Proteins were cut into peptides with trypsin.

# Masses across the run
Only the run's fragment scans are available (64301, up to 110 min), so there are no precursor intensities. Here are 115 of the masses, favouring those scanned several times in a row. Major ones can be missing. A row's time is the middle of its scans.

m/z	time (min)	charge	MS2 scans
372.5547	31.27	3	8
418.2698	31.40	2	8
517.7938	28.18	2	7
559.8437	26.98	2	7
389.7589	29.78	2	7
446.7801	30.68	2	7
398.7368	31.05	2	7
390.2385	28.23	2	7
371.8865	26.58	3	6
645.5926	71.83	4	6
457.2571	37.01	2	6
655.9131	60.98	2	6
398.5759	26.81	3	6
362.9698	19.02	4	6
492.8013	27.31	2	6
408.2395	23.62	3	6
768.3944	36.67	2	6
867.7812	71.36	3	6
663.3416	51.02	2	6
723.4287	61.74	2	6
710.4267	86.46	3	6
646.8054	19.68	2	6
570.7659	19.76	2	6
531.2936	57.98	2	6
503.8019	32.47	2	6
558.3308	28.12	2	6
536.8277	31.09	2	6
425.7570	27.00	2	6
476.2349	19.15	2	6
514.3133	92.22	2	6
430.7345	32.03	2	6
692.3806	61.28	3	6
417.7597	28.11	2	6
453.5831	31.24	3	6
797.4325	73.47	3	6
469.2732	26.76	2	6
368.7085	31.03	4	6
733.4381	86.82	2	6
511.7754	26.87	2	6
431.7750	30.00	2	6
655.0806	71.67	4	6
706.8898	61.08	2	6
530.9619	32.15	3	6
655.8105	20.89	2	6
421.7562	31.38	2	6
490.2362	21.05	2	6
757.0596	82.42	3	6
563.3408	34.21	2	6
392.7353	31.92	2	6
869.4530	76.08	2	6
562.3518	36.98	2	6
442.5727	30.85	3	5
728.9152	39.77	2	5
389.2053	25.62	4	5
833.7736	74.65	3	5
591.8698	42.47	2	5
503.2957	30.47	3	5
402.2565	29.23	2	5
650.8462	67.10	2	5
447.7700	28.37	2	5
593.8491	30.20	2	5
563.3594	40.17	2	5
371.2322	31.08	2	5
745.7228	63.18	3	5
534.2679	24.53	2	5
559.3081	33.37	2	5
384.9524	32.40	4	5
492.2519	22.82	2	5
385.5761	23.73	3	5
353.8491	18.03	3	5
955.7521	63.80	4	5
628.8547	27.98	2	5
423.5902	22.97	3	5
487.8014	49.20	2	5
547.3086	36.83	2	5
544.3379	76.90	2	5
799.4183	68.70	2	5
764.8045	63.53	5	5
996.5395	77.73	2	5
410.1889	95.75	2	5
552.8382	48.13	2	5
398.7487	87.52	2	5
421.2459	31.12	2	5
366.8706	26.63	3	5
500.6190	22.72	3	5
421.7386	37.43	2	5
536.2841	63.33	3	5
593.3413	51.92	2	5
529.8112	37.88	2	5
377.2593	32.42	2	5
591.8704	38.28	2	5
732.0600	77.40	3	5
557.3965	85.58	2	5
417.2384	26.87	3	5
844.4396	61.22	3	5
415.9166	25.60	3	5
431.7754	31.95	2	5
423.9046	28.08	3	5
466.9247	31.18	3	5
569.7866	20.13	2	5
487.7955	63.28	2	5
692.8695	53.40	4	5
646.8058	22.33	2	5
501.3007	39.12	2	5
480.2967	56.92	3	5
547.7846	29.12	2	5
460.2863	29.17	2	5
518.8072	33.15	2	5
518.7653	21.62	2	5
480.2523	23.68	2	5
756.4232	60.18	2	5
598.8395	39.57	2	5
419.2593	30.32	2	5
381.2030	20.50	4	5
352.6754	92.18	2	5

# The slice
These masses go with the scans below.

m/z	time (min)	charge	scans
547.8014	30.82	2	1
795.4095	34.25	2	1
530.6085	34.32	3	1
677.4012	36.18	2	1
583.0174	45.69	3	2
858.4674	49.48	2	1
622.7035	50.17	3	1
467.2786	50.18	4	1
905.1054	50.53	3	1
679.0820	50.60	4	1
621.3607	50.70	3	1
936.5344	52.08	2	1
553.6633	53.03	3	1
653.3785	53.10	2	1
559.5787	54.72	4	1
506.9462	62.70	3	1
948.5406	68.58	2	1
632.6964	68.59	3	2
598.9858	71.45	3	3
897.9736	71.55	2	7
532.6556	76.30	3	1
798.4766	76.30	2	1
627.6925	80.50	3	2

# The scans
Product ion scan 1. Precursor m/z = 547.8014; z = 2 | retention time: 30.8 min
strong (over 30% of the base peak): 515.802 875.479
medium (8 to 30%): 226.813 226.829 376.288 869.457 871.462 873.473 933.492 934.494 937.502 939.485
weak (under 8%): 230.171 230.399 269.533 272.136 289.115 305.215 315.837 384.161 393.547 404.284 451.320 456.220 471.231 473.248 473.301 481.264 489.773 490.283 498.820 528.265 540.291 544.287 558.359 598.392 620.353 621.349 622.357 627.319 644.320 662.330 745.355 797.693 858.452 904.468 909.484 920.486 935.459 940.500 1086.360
Ions assigned:
| m/z | ion |
|---|---|
| 473.248 | y4 |
| 544.287 | y5 |
| 404.284 | b1 |
| 622.357 | b3 |
| 920.486 | b6 |
| 272.136 | y2-NH3 |
| 456.220 | y4-NH3 |
| 627.319 | y6-CH4SO |
| 558.359 | b3-CH4SO |
| 376.288 | a1 |
| 515.802 | prec-CH4SO++ |
| 305.215 | whole tag |
Likeliest peptide: [TMTpro]-VM[Oxidation]APSNR
Certainty: 90%
Other possibilities: none

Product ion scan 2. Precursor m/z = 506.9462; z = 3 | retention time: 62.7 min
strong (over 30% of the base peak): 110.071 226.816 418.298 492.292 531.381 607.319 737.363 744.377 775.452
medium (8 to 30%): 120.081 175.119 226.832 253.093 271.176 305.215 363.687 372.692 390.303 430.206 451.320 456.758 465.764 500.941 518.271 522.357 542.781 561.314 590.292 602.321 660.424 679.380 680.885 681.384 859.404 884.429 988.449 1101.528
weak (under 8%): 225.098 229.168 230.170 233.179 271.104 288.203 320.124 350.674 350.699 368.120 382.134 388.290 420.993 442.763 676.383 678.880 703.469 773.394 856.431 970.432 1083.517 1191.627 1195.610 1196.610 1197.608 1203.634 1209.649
Ions assigned:
| m/z | ion |
|---|---|
| 175.119 | y1 |
| 288.203 | y2 |
| 492.292 | y4 |
| 607.319 | y5 |
| 744.377 | y6 |
| 372.692 | y6++ |
| 859.404 | y7 |
| 430.206 | y7++ |
| 988.449 | y8 |
| 1101.528 | y9 |
| 418.298 | b1 |
| 531.381 | b2 |
| 660.424 | b3 |
| 775.452 | b4 |
| 456.758 | b5++ |
| 542.781 | b7++ |
| 271.176 | y2-NH3 |
| 590.292 | y5-NH3 |
| 970.432 | y8-H2O |
| 1083.517 | y9-H2O |
| 390.303 | a1 |
| 500.941 | prec-H2O+++ |
| 225.098 | internal DH-CO |
| 253.093 | internal DH |
| 320.124 | internal N[Deamidated]GF |
| 368.120 | internal DHN[Deamidated] |
| 382.134 | internal EDH |
| 110.071 | imm. H |
| 120.081 | imm. F |
| 305.215 | whole tag |
Likeliest peptide: [TMTpro]-IIEDHN[Deamidated]GFIR
Certainty: 99%
Other possibilities: none

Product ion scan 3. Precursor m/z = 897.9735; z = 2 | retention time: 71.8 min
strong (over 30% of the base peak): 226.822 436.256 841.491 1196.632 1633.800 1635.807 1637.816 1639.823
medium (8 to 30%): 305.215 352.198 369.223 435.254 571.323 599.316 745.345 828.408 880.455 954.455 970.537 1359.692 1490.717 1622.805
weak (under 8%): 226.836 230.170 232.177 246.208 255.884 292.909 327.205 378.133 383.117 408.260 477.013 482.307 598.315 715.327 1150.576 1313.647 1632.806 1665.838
Ions assigned:
| m/z | ion |
|---|---|
| 369.223 | y3 |
| 482.307 | y4 |
| 841.491 | y7 |
| 970.537 | y8 |
| 1196.632 | y10 |
| 1359.692 | y11 |
| 436.256 | b1 |
| 599.316 | b2 |
| 954.455 | b5 |
| 1150.576 | b7 |
| 1313.647 | b8 |
| 352.198 | y3-NH3 |
| 408.260 | a1 |
| 571.323 | a2 |
| 715.327 | internal PEEPVY |
| 305.215 | whole tag |
Likeliest peptide: [TMTpro]-MYPEEPVYLPPR
Certainty: 99%
Other possibilities: none

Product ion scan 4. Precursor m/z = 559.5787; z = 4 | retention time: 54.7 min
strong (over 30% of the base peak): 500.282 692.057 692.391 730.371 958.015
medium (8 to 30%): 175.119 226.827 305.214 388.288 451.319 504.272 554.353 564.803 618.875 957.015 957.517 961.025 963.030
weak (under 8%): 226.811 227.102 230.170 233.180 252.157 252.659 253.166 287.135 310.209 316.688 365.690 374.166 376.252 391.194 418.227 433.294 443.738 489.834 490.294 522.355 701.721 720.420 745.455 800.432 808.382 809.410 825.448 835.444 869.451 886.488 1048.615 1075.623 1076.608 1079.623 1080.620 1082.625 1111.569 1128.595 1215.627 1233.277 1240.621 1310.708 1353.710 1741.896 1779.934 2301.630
Ions assigned:
| m/z | ion |
|---|---|
| 175.119 | y1 |
| 391.194 | y3 |
| 504.272 | y4 |
| 730.371 | y6 |
| 365.690 | y6++ |
| 443.738 | y7++ |
| 500.282 | y8++ |
| 1128.595 | y9 |
| 564.803 | y9++ |
| 433.294 | b2++ |
| 489.834 | b3++ |
| 554.353 | b4++ |
| 618.875 | b5++ |
| 287.135 | y2-NH3 |
| 374.166 | y3-NH3 |
| 869.451 | y7-NH3 |
| 1111.569 | y9-NH3 |
| 1240.621 | y10-NH3 |
| 1353.710 | y11-NH3 |
| 305.214 | whole tag |
Likeliest peptide: [TMTpro]-QK[TMTpro]IEEIRPELSER
Certainty: 99%
Other possibilities: none

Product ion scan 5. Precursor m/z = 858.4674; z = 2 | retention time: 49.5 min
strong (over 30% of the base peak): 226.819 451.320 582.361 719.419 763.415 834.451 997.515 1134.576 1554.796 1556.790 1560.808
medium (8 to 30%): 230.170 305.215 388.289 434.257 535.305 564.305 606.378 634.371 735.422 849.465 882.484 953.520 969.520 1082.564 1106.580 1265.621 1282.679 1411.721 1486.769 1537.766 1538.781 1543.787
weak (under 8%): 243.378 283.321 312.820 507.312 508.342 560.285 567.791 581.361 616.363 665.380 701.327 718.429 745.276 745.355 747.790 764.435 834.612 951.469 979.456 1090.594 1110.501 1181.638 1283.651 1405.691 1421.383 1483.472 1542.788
Ions assigned:
| m/z | ion |
|---|---|
| 451.320 | y1 |
| 582.361 | y2 |
| 719.419 | y3 |
| 882.484 | y4 |
| 953.520 | y5 |
| 1082.564 | y6 |
| 1181.638 | y7 |
| 1282.679 | y8 |
| 434.257 | b1 |
| 535.305 | b2 |
| 634.371 | b3 |
| 763.415 | b4 |
| 834.451 | b5 |
| 997.515 | b6 |
| 1134.576 | b7 |
| 567.791 | b7++ |
| 1265.621 | b8 |
| 616.363 | b3-H2O |
| 507.312 | a2 |
| 606.378 | a3 |
| 735.422 | a4 |
| 969.520 | a6 |
| 1106.580 | a7 |
| 849.465 | prec-H2O++ |
| 305.215 | whole tag |
Likeliest peptide: [TMTpro]-ETVEAYHMK[TMTpro]
Certainty: 99%
Other possibilities: none

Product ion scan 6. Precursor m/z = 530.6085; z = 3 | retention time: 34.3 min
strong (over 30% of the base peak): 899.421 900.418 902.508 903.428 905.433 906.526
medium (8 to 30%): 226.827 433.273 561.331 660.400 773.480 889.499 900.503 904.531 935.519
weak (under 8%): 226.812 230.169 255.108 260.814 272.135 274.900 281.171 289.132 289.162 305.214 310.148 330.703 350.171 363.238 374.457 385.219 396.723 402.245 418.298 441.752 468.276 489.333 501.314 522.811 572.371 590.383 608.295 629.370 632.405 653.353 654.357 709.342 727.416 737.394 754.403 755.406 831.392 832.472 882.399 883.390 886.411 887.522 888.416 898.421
Ions assigned:
| m/z | ion |
|---|---|
| 608.295 | y6 |
| 709.342 | y7 |
| 418.298 | b1 |
| 489.333 | b2 |
| 590.383 | b3 |
| 572.371 | b3-H2O |
| 305.214 | whole tag |
Likeliest peptide: [TMTpro]-IATM[Oxidation]GSTGTSSTR
Certainty: 90%
Other possibilities: none

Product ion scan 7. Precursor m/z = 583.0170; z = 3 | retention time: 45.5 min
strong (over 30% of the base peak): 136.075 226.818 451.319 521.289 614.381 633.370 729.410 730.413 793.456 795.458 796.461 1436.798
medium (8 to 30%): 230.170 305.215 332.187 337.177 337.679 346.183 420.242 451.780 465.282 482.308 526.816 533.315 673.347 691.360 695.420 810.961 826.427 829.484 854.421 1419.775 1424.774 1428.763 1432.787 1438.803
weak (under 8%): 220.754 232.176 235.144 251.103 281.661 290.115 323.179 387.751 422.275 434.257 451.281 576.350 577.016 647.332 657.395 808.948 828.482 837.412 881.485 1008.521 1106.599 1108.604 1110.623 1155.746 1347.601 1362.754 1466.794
Ions assigned:
| m/z | ion |
|---|---|
| 482.308 | y4 |
| 695.420 | y6 |
| 881.485 | y8 |
| 657.395 | y9++ |
| 434.257 | b1 |
| 526.816 | b4++ |
| 576.350 | b5++ |
| 633.370 | b6++ |
| 465.282 | y4-NH3 |
| 577.016 | prec-H2O+++ |
| 305.215 | whole tag |
Likeliest peptide: [TMTpro]-EK[TMTpro]GEVNPPLR
Certainty: 99%
Other possibilities: none

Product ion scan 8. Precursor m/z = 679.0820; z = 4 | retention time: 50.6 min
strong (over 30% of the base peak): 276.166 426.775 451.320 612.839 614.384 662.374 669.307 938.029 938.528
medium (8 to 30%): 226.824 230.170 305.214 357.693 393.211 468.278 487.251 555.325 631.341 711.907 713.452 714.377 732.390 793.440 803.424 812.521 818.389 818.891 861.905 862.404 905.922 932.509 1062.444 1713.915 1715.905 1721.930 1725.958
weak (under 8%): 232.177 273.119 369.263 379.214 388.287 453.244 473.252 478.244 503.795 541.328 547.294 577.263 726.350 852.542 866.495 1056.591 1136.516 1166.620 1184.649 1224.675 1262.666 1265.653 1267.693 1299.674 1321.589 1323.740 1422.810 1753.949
Ions assigned:
| m/z | ion |
|---|---|
| 276.166 | y2 |
| 547.294 | y4 |
| 577.263 | y10++ |
| 669.307 | y12++ |
| 818.389 | y15++ |
| 861.905 | y16++ |
| 468.278 | b1 |
| 631.341 | b2 |
| 732.390 | b3 |
| 803.424 | b4 |
| 714.377 | b3-H2O |
| 273.119 | internal SGQ |
| 305.214 | whole tag |
| 818.891 | y15++ isotope |
Likeliest peptide: [TMTpro]-YYTATSSGQLPSGSSPYDRDTR
Certainty: 90%
Other possibilities: none
Likely interfering peptide: [TMTpro]-K[TMTpro]DQEDVVYK[TMTpro], 3+, precursor 679.40. Ions: y1 451.320, y2 614.384, y3 713.452, y4 812.521, b2 852.542, y6 1056.591, y7 1184.649, b5 1224.675, y8 1299.674, b6 1323.740, b7 1422.810

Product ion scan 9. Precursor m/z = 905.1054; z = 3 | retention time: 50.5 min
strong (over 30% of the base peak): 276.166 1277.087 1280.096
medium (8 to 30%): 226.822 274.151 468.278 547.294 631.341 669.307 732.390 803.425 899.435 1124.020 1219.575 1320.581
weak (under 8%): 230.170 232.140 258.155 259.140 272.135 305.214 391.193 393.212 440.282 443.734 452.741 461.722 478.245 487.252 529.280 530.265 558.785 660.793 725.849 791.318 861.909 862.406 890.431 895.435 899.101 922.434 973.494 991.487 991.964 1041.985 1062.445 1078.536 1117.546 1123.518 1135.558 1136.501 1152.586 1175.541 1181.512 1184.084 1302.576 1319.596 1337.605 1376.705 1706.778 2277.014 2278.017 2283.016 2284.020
The same neutral mass as scan 8, in a different charge state and at about the same time. The peaks in common include that scan's b1, b2, b3, b4, y2, y4, y12++ and y16++.
Ions assigned:
| m/z | ion |
|---|---|
| 276.166 | y2 |
| 391.193 | y3 |
| 547.294 | y4 |
| 274.151 | y4++ |
| 922.434 | y7 |
| 461.722 | y7++ |
| 1337.605 | y12 |
| 669.307 | y12++ |
| 725.849 | y13++ |
| 861.909 | y16++ |
| 1041.985 | y20++ |
| 1123.518 | y21++ |
| 468.278 | b1 |
| 631.341 | b2 |
| 732.390 | b3 |
| 803.425 | b4 |
| 1078.536 | b7 |
| 1135.558 | b8 |
| 1376.705 | b10 |
| 1219.575 | b20++ |
| 258.155 | y2-H2O |
| 259.140 | y2-NH3 |
| 529.280 | y4-H2O |
| 530.265 | y4-NH3 |
| 1136.501 | y10-NH3 |
| 1319.596 | y12-H2O |
| 1320.581 | y12-NH3 |
| 660.793 | y12-NH3++ |
| 973.494 | b6-H2O |
| 1117.546 | b8-H2O |
| 440.282 | a1 |
| 899.101 | prec-H2O+++ |
| 899.435 | prec-NH3+++ |
| 272.135 | internal DR |
| 305.214 | whole tag |
| 862.406 | y16++ isotope |
| 1124.020 | y21++ isotope |
Likeliest peptide: [TMTpro]-YYTATSSGQLPSGSSPYDRDTR
Certainty: 99%
Other possibilities: none

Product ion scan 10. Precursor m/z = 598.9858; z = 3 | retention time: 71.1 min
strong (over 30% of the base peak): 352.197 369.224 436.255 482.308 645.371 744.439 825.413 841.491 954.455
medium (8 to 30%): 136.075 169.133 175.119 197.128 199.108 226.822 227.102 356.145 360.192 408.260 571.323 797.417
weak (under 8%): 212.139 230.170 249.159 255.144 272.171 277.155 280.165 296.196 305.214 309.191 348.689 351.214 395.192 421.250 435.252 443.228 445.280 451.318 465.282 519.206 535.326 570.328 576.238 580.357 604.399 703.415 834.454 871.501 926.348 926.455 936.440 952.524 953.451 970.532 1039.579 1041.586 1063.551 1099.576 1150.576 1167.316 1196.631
Same neutral mass as scan 3, in a different charge state. Recurring here: that scan's b1, b5, b7, y3, y4, y7, y8 and y10.
Ions assigned:
| m/z | ion |
|---|---|
| 175.119 | y1 |
| 272.171 | y2 |
| 369.224 | y3 |
| 482.308 | y4 |
| 645.371 | y5 |
| 744.439 | y6 |
| 841.491 | y7 |
| 421.250 | y7++ |
| 970.532 | y8 |
| 1099.576 | y9 |
| 1196.631 | y10 |
| 436.255 | b1 |
| 825.413 | b4 |
| 954.455 | b5 |
| 1150.576 | b7 |
| 255.144 | y2-NH3 |
| 351.214 | y3-H2O |
| 352.197 | y3-NH3 |
| 465.282 | y4-NH3 |
| 952.524 | y8-H2O |
| 936.440 | b5-H2O |
| 408.260 | a1 |
| 571.323 | a2 |
| 797.417 | a4 |
| 926.455 | a5 |
| 169.133 | internal PV-CO |
| 197.128 | internal PV |
| 199.108 | internal PE-CO |
| 227.102 | internal PE |
| 249.159 | internal YL-CO |
| 277.155 | internal YL |
| 356.145 | internal PEE |
| 360.192 | internal PVY |
| 519.206 | internal YPEE |
| 570.328 | internal PVYLP |
| 136.075 | imm. Y |
| 305.214 | whole tag |
Likeliest peptide: [TMTpro]-MYPEEPVYLPPR
Certainty: 99%
Other possibilities: none

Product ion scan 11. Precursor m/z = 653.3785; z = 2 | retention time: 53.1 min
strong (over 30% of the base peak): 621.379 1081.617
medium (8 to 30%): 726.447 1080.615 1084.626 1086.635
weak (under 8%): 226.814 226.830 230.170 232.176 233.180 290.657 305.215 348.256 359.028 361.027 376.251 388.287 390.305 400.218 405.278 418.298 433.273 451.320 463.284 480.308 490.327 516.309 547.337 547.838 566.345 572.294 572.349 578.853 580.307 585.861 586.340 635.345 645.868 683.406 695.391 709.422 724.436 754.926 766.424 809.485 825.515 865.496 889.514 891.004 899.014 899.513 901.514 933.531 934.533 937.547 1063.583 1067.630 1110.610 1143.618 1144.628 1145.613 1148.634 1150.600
Ions assigned:
| m/z | ion |
|---|---|
| 516.309 | y4 |
| 726.447 | y6 |
| 433.273 | b1 |
| 580.307 | b2 |
| 889.514 | b5 |
| 400.218 | y3-NH3 |
| 709.422 | y6-NH3 |
| 809.485 | y7-CH4SO |
| 825.515 | b5-CH4SO |
| 405.278 | a1 |
| 621.379 | prec-CH4SO++ |
| 305.215 | whole tag |
Likeliest peptide: [TMTpro]-QM[Oxidation]PLVLER
Certainty: 90%
Other possibilities: none

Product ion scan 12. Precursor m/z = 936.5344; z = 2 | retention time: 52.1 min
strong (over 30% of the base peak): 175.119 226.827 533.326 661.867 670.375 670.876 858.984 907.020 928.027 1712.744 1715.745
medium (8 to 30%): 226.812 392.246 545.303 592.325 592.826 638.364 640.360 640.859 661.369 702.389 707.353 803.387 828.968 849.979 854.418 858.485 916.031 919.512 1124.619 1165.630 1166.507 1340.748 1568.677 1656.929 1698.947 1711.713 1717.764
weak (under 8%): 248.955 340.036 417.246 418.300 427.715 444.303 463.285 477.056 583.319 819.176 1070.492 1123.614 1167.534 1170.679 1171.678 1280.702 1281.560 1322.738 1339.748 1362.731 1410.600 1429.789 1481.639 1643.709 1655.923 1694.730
Ions assigned:
| m/z | ion |
|---|---|
| 175.119 | y1 |
| 444.303 | y3 |
| 702.389 | y5 |
| 1339.748 | y11 |
| 670.375 | y11++ |
| 418.300 | b1 |
| 533.326 | b2 |
| 1170.679 | b8 |
| 661.369 | y11-H2O++ |
| 661.867 | y11-NH3++ |
| 928.027 | prec-NH3++ |
| 638.364 | internal PVIGRD |
| 1171.678 | b8 isotope |
| 1340.748 | y11 isotope |
Likeliest peptide: [TMTpro]-LDPVIGRDEEIRR
Certainty: 90%
Other possibilities: none

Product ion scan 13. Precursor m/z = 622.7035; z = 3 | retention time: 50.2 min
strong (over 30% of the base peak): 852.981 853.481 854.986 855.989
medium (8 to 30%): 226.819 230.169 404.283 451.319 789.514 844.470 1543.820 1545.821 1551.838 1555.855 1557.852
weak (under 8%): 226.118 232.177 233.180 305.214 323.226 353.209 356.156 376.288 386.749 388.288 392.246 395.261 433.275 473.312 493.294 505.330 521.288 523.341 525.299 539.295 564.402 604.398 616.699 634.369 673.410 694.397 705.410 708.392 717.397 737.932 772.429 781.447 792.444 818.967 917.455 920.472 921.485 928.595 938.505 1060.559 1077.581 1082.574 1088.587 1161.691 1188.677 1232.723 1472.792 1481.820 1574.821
Ions assigned:
| m/z | ion |
|---|---|
| 451.319 | y1 |
| 564.402 | y2 |
| 789.514 | y4 |
| 395.261 | y4++ |
| 473.312 | y5++ |
| 1161.691 | y7 |
| 1232.723 | y8 |
| 673.410 | y9++ |
| 737.932 | y10++ |
| 392.246 | b1 |
| 521.288 | b2 |
| 634.369 | b3 |
| 705.410 | b4 |
| 792.444 | b5 |
| 921.485 | b6 |
| 1077.581 | b7 |
| 539.295 | b7++ |
| 708.392 | b10++ |
| 386.749 | y4-NH3++ |
| 928.595 | y5-NH3 |
| 1060.559 | b7-NH3 |
| 493.294 | a2 |
| 616.699 | prec-H2O+++ |
| 305.214 | whole tag |
Likeliest peptide: [TMTpro]-SELASERPQIK[TMTpro]
Certainty: 99%
Other possibilities: none

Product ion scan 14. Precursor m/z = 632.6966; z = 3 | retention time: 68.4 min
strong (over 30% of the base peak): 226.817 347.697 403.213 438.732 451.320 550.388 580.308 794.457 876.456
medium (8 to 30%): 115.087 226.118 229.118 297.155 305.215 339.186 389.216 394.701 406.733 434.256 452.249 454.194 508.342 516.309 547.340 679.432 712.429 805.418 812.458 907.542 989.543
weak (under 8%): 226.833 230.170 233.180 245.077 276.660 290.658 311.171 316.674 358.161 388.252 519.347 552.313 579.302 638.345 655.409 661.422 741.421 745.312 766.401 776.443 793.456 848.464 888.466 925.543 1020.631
Ions assigned:
| m/z | ion |
|---|---|
| 451.320 | y1 |
| 550.388 | y2 |
| 679.432 | y3 |
| 794.457 | y4 |
| 907.542 | y5 |
| 1020.631 | y6 |
| 452.249 | b1 |
| 580.308 | b2 |
| 805.418 | b4 |
| 876.456 | b5 |
| 989.543 | b6 |
| 661.422 | y3-H2O |
| 776.443 | y4-H2O |
| 389.216 | y4-NH3++ |
| 516.309 | b2-CH4SO |
| 741.421 | b4-CH4SO |
| 812.458 | b5-CH4SO |
| 925.543 | b6-CH4SO |
| 552.313 | a2 |
| 848.464 | a5 |
| 226.118 | internal QP |
| 229.118 | internal ID |
| 245.077 | internal DE |
| 297.155 | internal PQA |
| 358.161 | internal IDE |
| 305.215 | whole tag |
Likeliest peptide: [TMTpro]-M[Oxidation]QPQAIIDEVK[TMTpro]
Certainty: 99%
Other possibilities: none

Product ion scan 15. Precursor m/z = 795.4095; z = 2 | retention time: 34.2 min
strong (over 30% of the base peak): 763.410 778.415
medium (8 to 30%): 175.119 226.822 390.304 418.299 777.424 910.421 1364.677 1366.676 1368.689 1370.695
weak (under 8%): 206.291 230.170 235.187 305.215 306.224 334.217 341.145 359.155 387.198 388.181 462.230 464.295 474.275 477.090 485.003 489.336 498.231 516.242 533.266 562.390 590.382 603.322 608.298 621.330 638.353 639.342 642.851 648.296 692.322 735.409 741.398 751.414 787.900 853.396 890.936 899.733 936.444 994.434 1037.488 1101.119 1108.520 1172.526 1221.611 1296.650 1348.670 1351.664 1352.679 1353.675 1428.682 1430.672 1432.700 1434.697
The same neutral mass as scan 6, at another charge and at about the same time. Recurring here: that scan's b1, b2, b3 and y6.
Ions assigned:
| m/z | ion |
|---|---|
| 175.119 | y1 |
| 608.298 | y6 |
| 853.396 | y9 |
| 1172.526 | y12 |
| 418.299 | b1 |
| 489.336 | b2 |
| 590.382 | b3 |
| 533.266 | y5-H2O |
| 692.322 | y7-NH3 |
| 1037.488 | y11-CH4SO |
| 1108.520 | y12-CH4SO |
| 1296.650 | b11-H2O |
| 390.304 | a1 |
| 562.390 | a3 |
| 763.410 | prec-CH4SO++ |
| 305.215 | whole tag |
Likeliest peptide: [TMTpro]-IATM[Oxidation]GSTGTSSTR
Certainty: 90%
Other possibilities: none

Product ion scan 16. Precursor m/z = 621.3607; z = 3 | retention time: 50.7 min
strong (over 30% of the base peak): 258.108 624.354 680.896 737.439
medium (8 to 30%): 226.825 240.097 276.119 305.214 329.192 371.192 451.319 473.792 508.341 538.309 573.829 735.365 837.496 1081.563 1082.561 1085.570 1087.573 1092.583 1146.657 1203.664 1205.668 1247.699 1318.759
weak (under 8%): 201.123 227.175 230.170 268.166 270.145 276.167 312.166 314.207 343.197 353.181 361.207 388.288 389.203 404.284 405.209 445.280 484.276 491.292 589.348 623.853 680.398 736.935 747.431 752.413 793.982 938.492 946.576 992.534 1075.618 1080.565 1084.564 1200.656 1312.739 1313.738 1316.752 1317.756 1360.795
Ions assigned:
| m/z | ion |
|---|---|
| 329.192 | y3 |
| 445.280 | y5++ |
| 946.576 | y6 |
| 473.792 | y6++ |
| 1075.618 | y7 |
| 538.309 | y7++ |
| 1146.657 | y8 |
| 573.829 | y8++ |
| 1247.699 | y9 |
| 624.354 | y9++ |
| 1360.795 | y10 |
| 680.896 | y10++ |
| 737.439 | y11++ |
| 793.982 | y12++ |
| 837.496 | y13++ |
| 276.119 | b3 |
| 389.203 | b4 |
| 312.166 | y3-NH3 |
| 258.108 | b3-H2O |
| 371.192 | b4-H2O |
| 484.276 | b5-H2O |
| 361.207 | a4 |
| 201.123 | internal SI |
| 227.175 | internal II |
| 314.207 | internal SII |
| 747.431 | internal EGQK[TMTpro] |
| 305.214 | whole tag |
Likeliest peptide: TSSIIITAEGQK[TMTpro]PGR
Certainty: 50%
Other possibilities: TSSILITAEGQK[TMTpro]PGR (confidence 50%)
Leucine and isoleucine cannot be told apart here.

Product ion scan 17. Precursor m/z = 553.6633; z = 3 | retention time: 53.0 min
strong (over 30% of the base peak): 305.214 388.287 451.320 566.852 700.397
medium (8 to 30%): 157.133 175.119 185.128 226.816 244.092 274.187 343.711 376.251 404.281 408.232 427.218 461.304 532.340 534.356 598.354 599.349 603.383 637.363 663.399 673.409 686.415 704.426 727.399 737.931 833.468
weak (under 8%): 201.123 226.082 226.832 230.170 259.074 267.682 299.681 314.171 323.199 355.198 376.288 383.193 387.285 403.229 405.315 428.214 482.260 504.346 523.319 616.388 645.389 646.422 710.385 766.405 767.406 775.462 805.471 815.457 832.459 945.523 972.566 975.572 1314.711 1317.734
Ions assigned:
| m/z | ion |
|---|---|
| 175.119 | y1 |
| 274.187 | y2 |
| 403.229 | y3 |
| 700.397 | y6 |
| 566.852 | y7++ |
| 616.388 | y8++ |
| 673.409 | y9++ |
| 737.931 | y10++ |
| 185.128 | b2 |
| 314.171 | b3 |
| 428.214 | b4 |
| 157.133 | a2 |
| 427.218 | internal PSIE |
| 646.422 | internal NVK[TMTpro] |
| 775.462 | internal ENVK[TMTpro] |
| 305.214 | whole tag |
Likeliest peptide: ALENVK[TMTpro]PSIEVR
Certainty: 99%
Other possibilities: none

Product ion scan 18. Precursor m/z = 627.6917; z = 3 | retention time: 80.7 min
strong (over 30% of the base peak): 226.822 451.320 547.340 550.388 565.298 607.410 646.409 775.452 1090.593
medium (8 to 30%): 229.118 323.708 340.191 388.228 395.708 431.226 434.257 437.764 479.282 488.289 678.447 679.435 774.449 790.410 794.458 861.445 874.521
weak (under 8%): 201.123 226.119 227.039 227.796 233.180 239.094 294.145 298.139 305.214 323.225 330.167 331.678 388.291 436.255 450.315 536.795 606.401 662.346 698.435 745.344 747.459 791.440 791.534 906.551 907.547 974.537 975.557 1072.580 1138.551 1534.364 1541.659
Against scan 14, the neutral mass is about 15.01 Da lighter. Recurring here: scan 14's y1, y2, y3, y4 and y5. Shifted by that mass: scan 14's b2 to 565.298, b4 to 790.410, b5 to 861.445, b6 to 974.537.
Ions assigned:
| m/z | ion |
|---|---|
| 451.320 | y1 |
| 550.388 | y2 |
| 679.435 | y3 |
| 794.458 | y4 |
| 907.547 | y5 |
| 436.255 | b1 |
| 565.298 | b2 |
| 662.346 | b3 |
| 790.410 | b4 |
| 861.445 | b5 |
| 974.537 | b6 |
| 305.214 | whole tag |
Likeliest peptide: [TMTpro]-MQ[Deamidated]PQAIIDEVK[TMTpro]
Certainty: 99%
Other possibilities: none

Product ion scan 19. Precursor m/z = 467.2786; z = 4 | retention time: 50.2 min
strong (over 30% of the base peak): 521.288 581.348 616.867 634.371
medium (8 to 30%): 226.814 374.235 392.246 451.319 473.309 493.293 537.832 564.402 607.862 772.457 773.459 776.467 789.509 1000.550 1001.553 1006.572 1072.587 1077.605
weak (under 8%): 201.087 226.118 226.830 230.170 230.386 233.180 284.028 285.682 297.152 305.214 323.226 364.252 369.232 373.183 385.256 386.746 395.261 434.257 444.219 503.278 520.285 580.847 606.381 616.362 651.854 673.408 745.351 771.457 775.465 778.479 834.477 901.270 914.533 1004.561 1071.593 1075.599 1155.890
The same neutral mass as scan 13, at another charge and at about the same time. The peaks in common include that scan's b2, b3, y1, y2, y4, y4++, y5++ and y9++.
Ions assigned:
| m/z | ion |
|---|---|
| 451.319 | y1 |
| 564.402 | y2 |
| 789.509 | y4 |
| 395.261 | y4++ |
| 473.309 | y5++ |
| 537.832 | y6++ |
| 581.348 | y7++ |
| 616.867 | y8++ |
| 673.408 | y9++ |
| 392.246 | b1 |
| 521.288 | b2 |
| 634.371 | b3 |
| 651.854 | b9++ |
| 386.746 | y4-NH3++ |
| 607.862 | y8-H2O++ |
| 503.278 | b2-H2O |
| 616.362 | b3-H2O |
| 364.252 | a1 |
| 493.293 | a2 |
| 606.381 | a3 |
| 226.118 | internal PQ |
| 373.183 | internal SER |
| 444.219 | internal ASER |
| 305.214 | whole tag |
Likeliest peptide: [TMTpro]-SELASERPQIK[TMTpro]
Certainty: 99%
Other possibilities: none

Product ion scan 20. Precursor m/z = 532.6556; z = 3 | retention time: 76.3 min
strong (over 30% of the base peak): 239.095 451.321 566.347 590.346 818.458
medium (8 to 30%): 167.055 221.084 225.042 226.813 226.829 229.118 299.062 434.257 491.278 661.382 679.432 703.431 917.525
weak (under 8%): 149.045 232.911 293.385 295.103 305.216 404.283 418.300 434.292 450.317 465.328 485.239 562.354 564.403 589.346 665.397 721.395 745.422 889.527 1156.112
Ions assigned:
| m/z | ion |
|---|---|
| 451.321 | y1 |
| 566.347 | y2 |
| 679.432 | y3 |
| 434.257 | b1 |
| 491.278 | b2 |
| 590.346 | b3 |
| 703.431 | b4 |
| 818.458 | b5 |
| 917.525 | b6 |
| 434.292 | y1-NH3 |
| 562.354 | a3 |
| 889.527 | a6 |
| 229.118 | internal LD |
| 305.216 | whole tag |
Likeliest peptide: [TMTpro]-EGVLDVIDK[TMTpro]
Certainty: 99%
Other possibilities: none

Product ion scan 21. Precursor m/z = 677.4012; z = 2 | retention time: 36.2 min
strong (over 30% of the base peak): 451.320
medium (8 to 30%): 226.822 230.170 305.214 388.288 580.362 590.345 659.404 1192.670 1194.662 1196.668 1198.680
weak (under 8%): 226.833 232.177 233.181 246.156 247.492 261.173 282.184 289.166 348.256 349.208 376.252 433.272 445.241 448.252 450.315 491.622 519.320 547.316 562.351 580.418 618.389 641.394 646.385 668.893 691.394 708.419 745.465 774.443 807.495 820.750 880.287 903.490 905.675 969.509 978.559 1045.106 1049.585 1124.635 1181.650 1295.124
Ions assigned:
| m/z | ion |
|---|---|
| 451.320 | y1 |
| 580.362 | y2 |
| 708.419 | y3 |
| 807.495 | y4 |
| 978.559 | y6 |
| 376.252 | b1 |
| 433.272 | b2 |
| 547.316 | b3 |
| 646.385 | b4 |
| 774.443 | b5 |
| 903.490 | b6 |
| 562.351 | y2-H2O |
| 691.394 | y3-NH3 |
| 348.256 | a1 |
| 519.320 | a3 |
| 618.389 | a4 |
| 668.893 | prec-NH3++ |
| 305.214 | whole tag |
Likeliest peptide: [TMTpro]-AGNVQEK[TMTpro]
Certainty: 99%
Other possibilities: none

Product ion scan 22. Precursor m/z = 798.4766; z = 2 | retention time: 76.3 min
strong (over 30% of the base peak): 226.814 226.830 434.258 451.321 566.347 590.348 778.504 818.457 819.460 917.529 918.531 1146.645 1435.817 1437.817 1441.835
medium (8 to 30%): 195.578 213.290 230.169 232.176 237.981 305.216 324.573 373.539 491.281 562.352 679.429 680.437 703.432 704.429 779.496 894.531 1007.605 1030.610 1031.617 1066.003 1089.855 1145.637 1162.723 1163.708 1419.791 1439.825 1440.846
The same neutral mass as scan 20, in a different charge state and at about the same time. The peaks in common include scan 20's b2, b3, b4, b5, b6, y1, y2 and y3.
Ions assigned:
| m/z | ion |
|---|---|
| 451.321 | y1 |
| 566.347 | y2 |
| 679.429 | y3 |
| 778.504 | y4 |
| 434.258 | b1 |
| 491.281 | b2 |
| 590.348 | b3 |
| 703.432 | b4 |
| 818.457 | b5 |
| 917.529 | b6 |
| 1030.610 | b7 |
| 1145.637 | b8 |
| 562.352 | a3 |
| 305.216 | whole tag |
| 918.531 | b6 isotope |
Likeliest peptide: [TMTpro]-EGVLDVIDK[TMTpro]
Certainty: 99%
Other possibilities: none

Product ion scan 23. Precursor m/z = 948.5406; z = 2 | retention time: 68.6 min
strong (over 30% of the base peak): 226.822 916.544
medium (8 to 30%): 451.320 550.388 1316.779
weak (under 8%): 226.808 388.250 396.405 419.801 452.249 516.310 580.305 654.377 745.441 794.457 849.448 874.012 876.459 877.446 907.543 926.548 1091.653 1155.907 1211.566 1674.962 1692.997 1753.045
Same neutral mass as scan 14, in a different charge state and at about the same time. Recurring here: scan 14's b1, b2, b5, y1, y2, y4 and y5.
Ions assigned:
| m/z | ion |
|---|---|
| 451.320 | y1 |
| 550.388 | y2 |
| 794.457 | y4 |
| 907.543 | y5 |
| 1091.653 | y7 |
| 1316.779 | y9 |
| 452.249 | b1 |
| 580.305 | b2 |
| 876.459 | b5 |
| 516.310 | b2-CH4SO |
| 916.544 | prec-CH4SO++ |
Likeliest peptide: [TMTpro]-M[Oxidation]QPQAIIDEVK[TMTpro]
Certainty: 99%
Other possibilities: none

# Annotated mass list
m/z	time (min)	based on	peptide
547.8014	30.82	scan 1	[TMTpro]-VM[Oxidation]APSNR
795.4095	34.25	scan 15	[TMTpro]-IATM[Oxidation]GSTGTSSTR
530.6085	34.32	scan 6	[TMTpro]-IATM[Oxidation]GSTGTSSTR
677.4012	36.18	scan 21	[TMTpro]-AGNVQEK[TMTpro]
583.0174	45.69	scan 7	[TMTpro]-EK[TMTpro]GEVNPPLR
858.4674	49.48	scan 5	[TMTpro]-ETVEAYHMK[TMTpro]
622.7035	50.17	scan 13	[TMTpro]-SELASERPQIK[TMTpro]
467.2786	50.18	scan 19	[TMTpro]-SELASERPQIK[TMTpro]
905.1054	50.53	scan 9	[TMTpro]-YYTATSSGQLPSGSSPYDRDTR
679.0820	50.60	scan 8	[TMTpro]-YYTATSSGQLPSGSSPYDRDTR
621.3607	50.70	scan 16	TSSIIITAEGQK[TMTpro]PGR (I or L uncertain)
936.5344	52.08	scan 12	[TMTpro]-LDPVIGRDEEIRR
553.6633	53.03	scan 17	ALENVK[TMTpro]PSIEVR
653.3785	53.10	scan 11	[TMTpro]-QM[Oxidation]PLVLER
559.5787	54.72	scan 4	[TMTpro]-QK[TMTpro]IEEIRPELSER
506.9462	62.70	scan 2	[TMTpro]-IIEDHN[Deamidated]GFIR
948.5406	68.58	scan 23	[TMTpro]-M[Oxidation]QPQAIIDEVK[TMTpro]
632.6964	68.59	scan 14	[TMTpro]-M[Oxidation]QPQAIIDEVK[TMTpro]
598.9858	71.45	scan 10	[TMTpro]-MYPEEPVYLPPR
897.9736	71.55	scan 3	[TMTpro]-MYPEEPVYLPPR
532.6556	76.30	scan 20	[TMTpro]-EGVLDVIDK[TMTpro]
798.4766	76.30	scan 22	[TMTpro]-EGVLDVIDK[TMTpro]
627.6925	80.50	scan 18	[TMTpro]-MQ[Deamidated]PQAIIDEVK[TMTpro]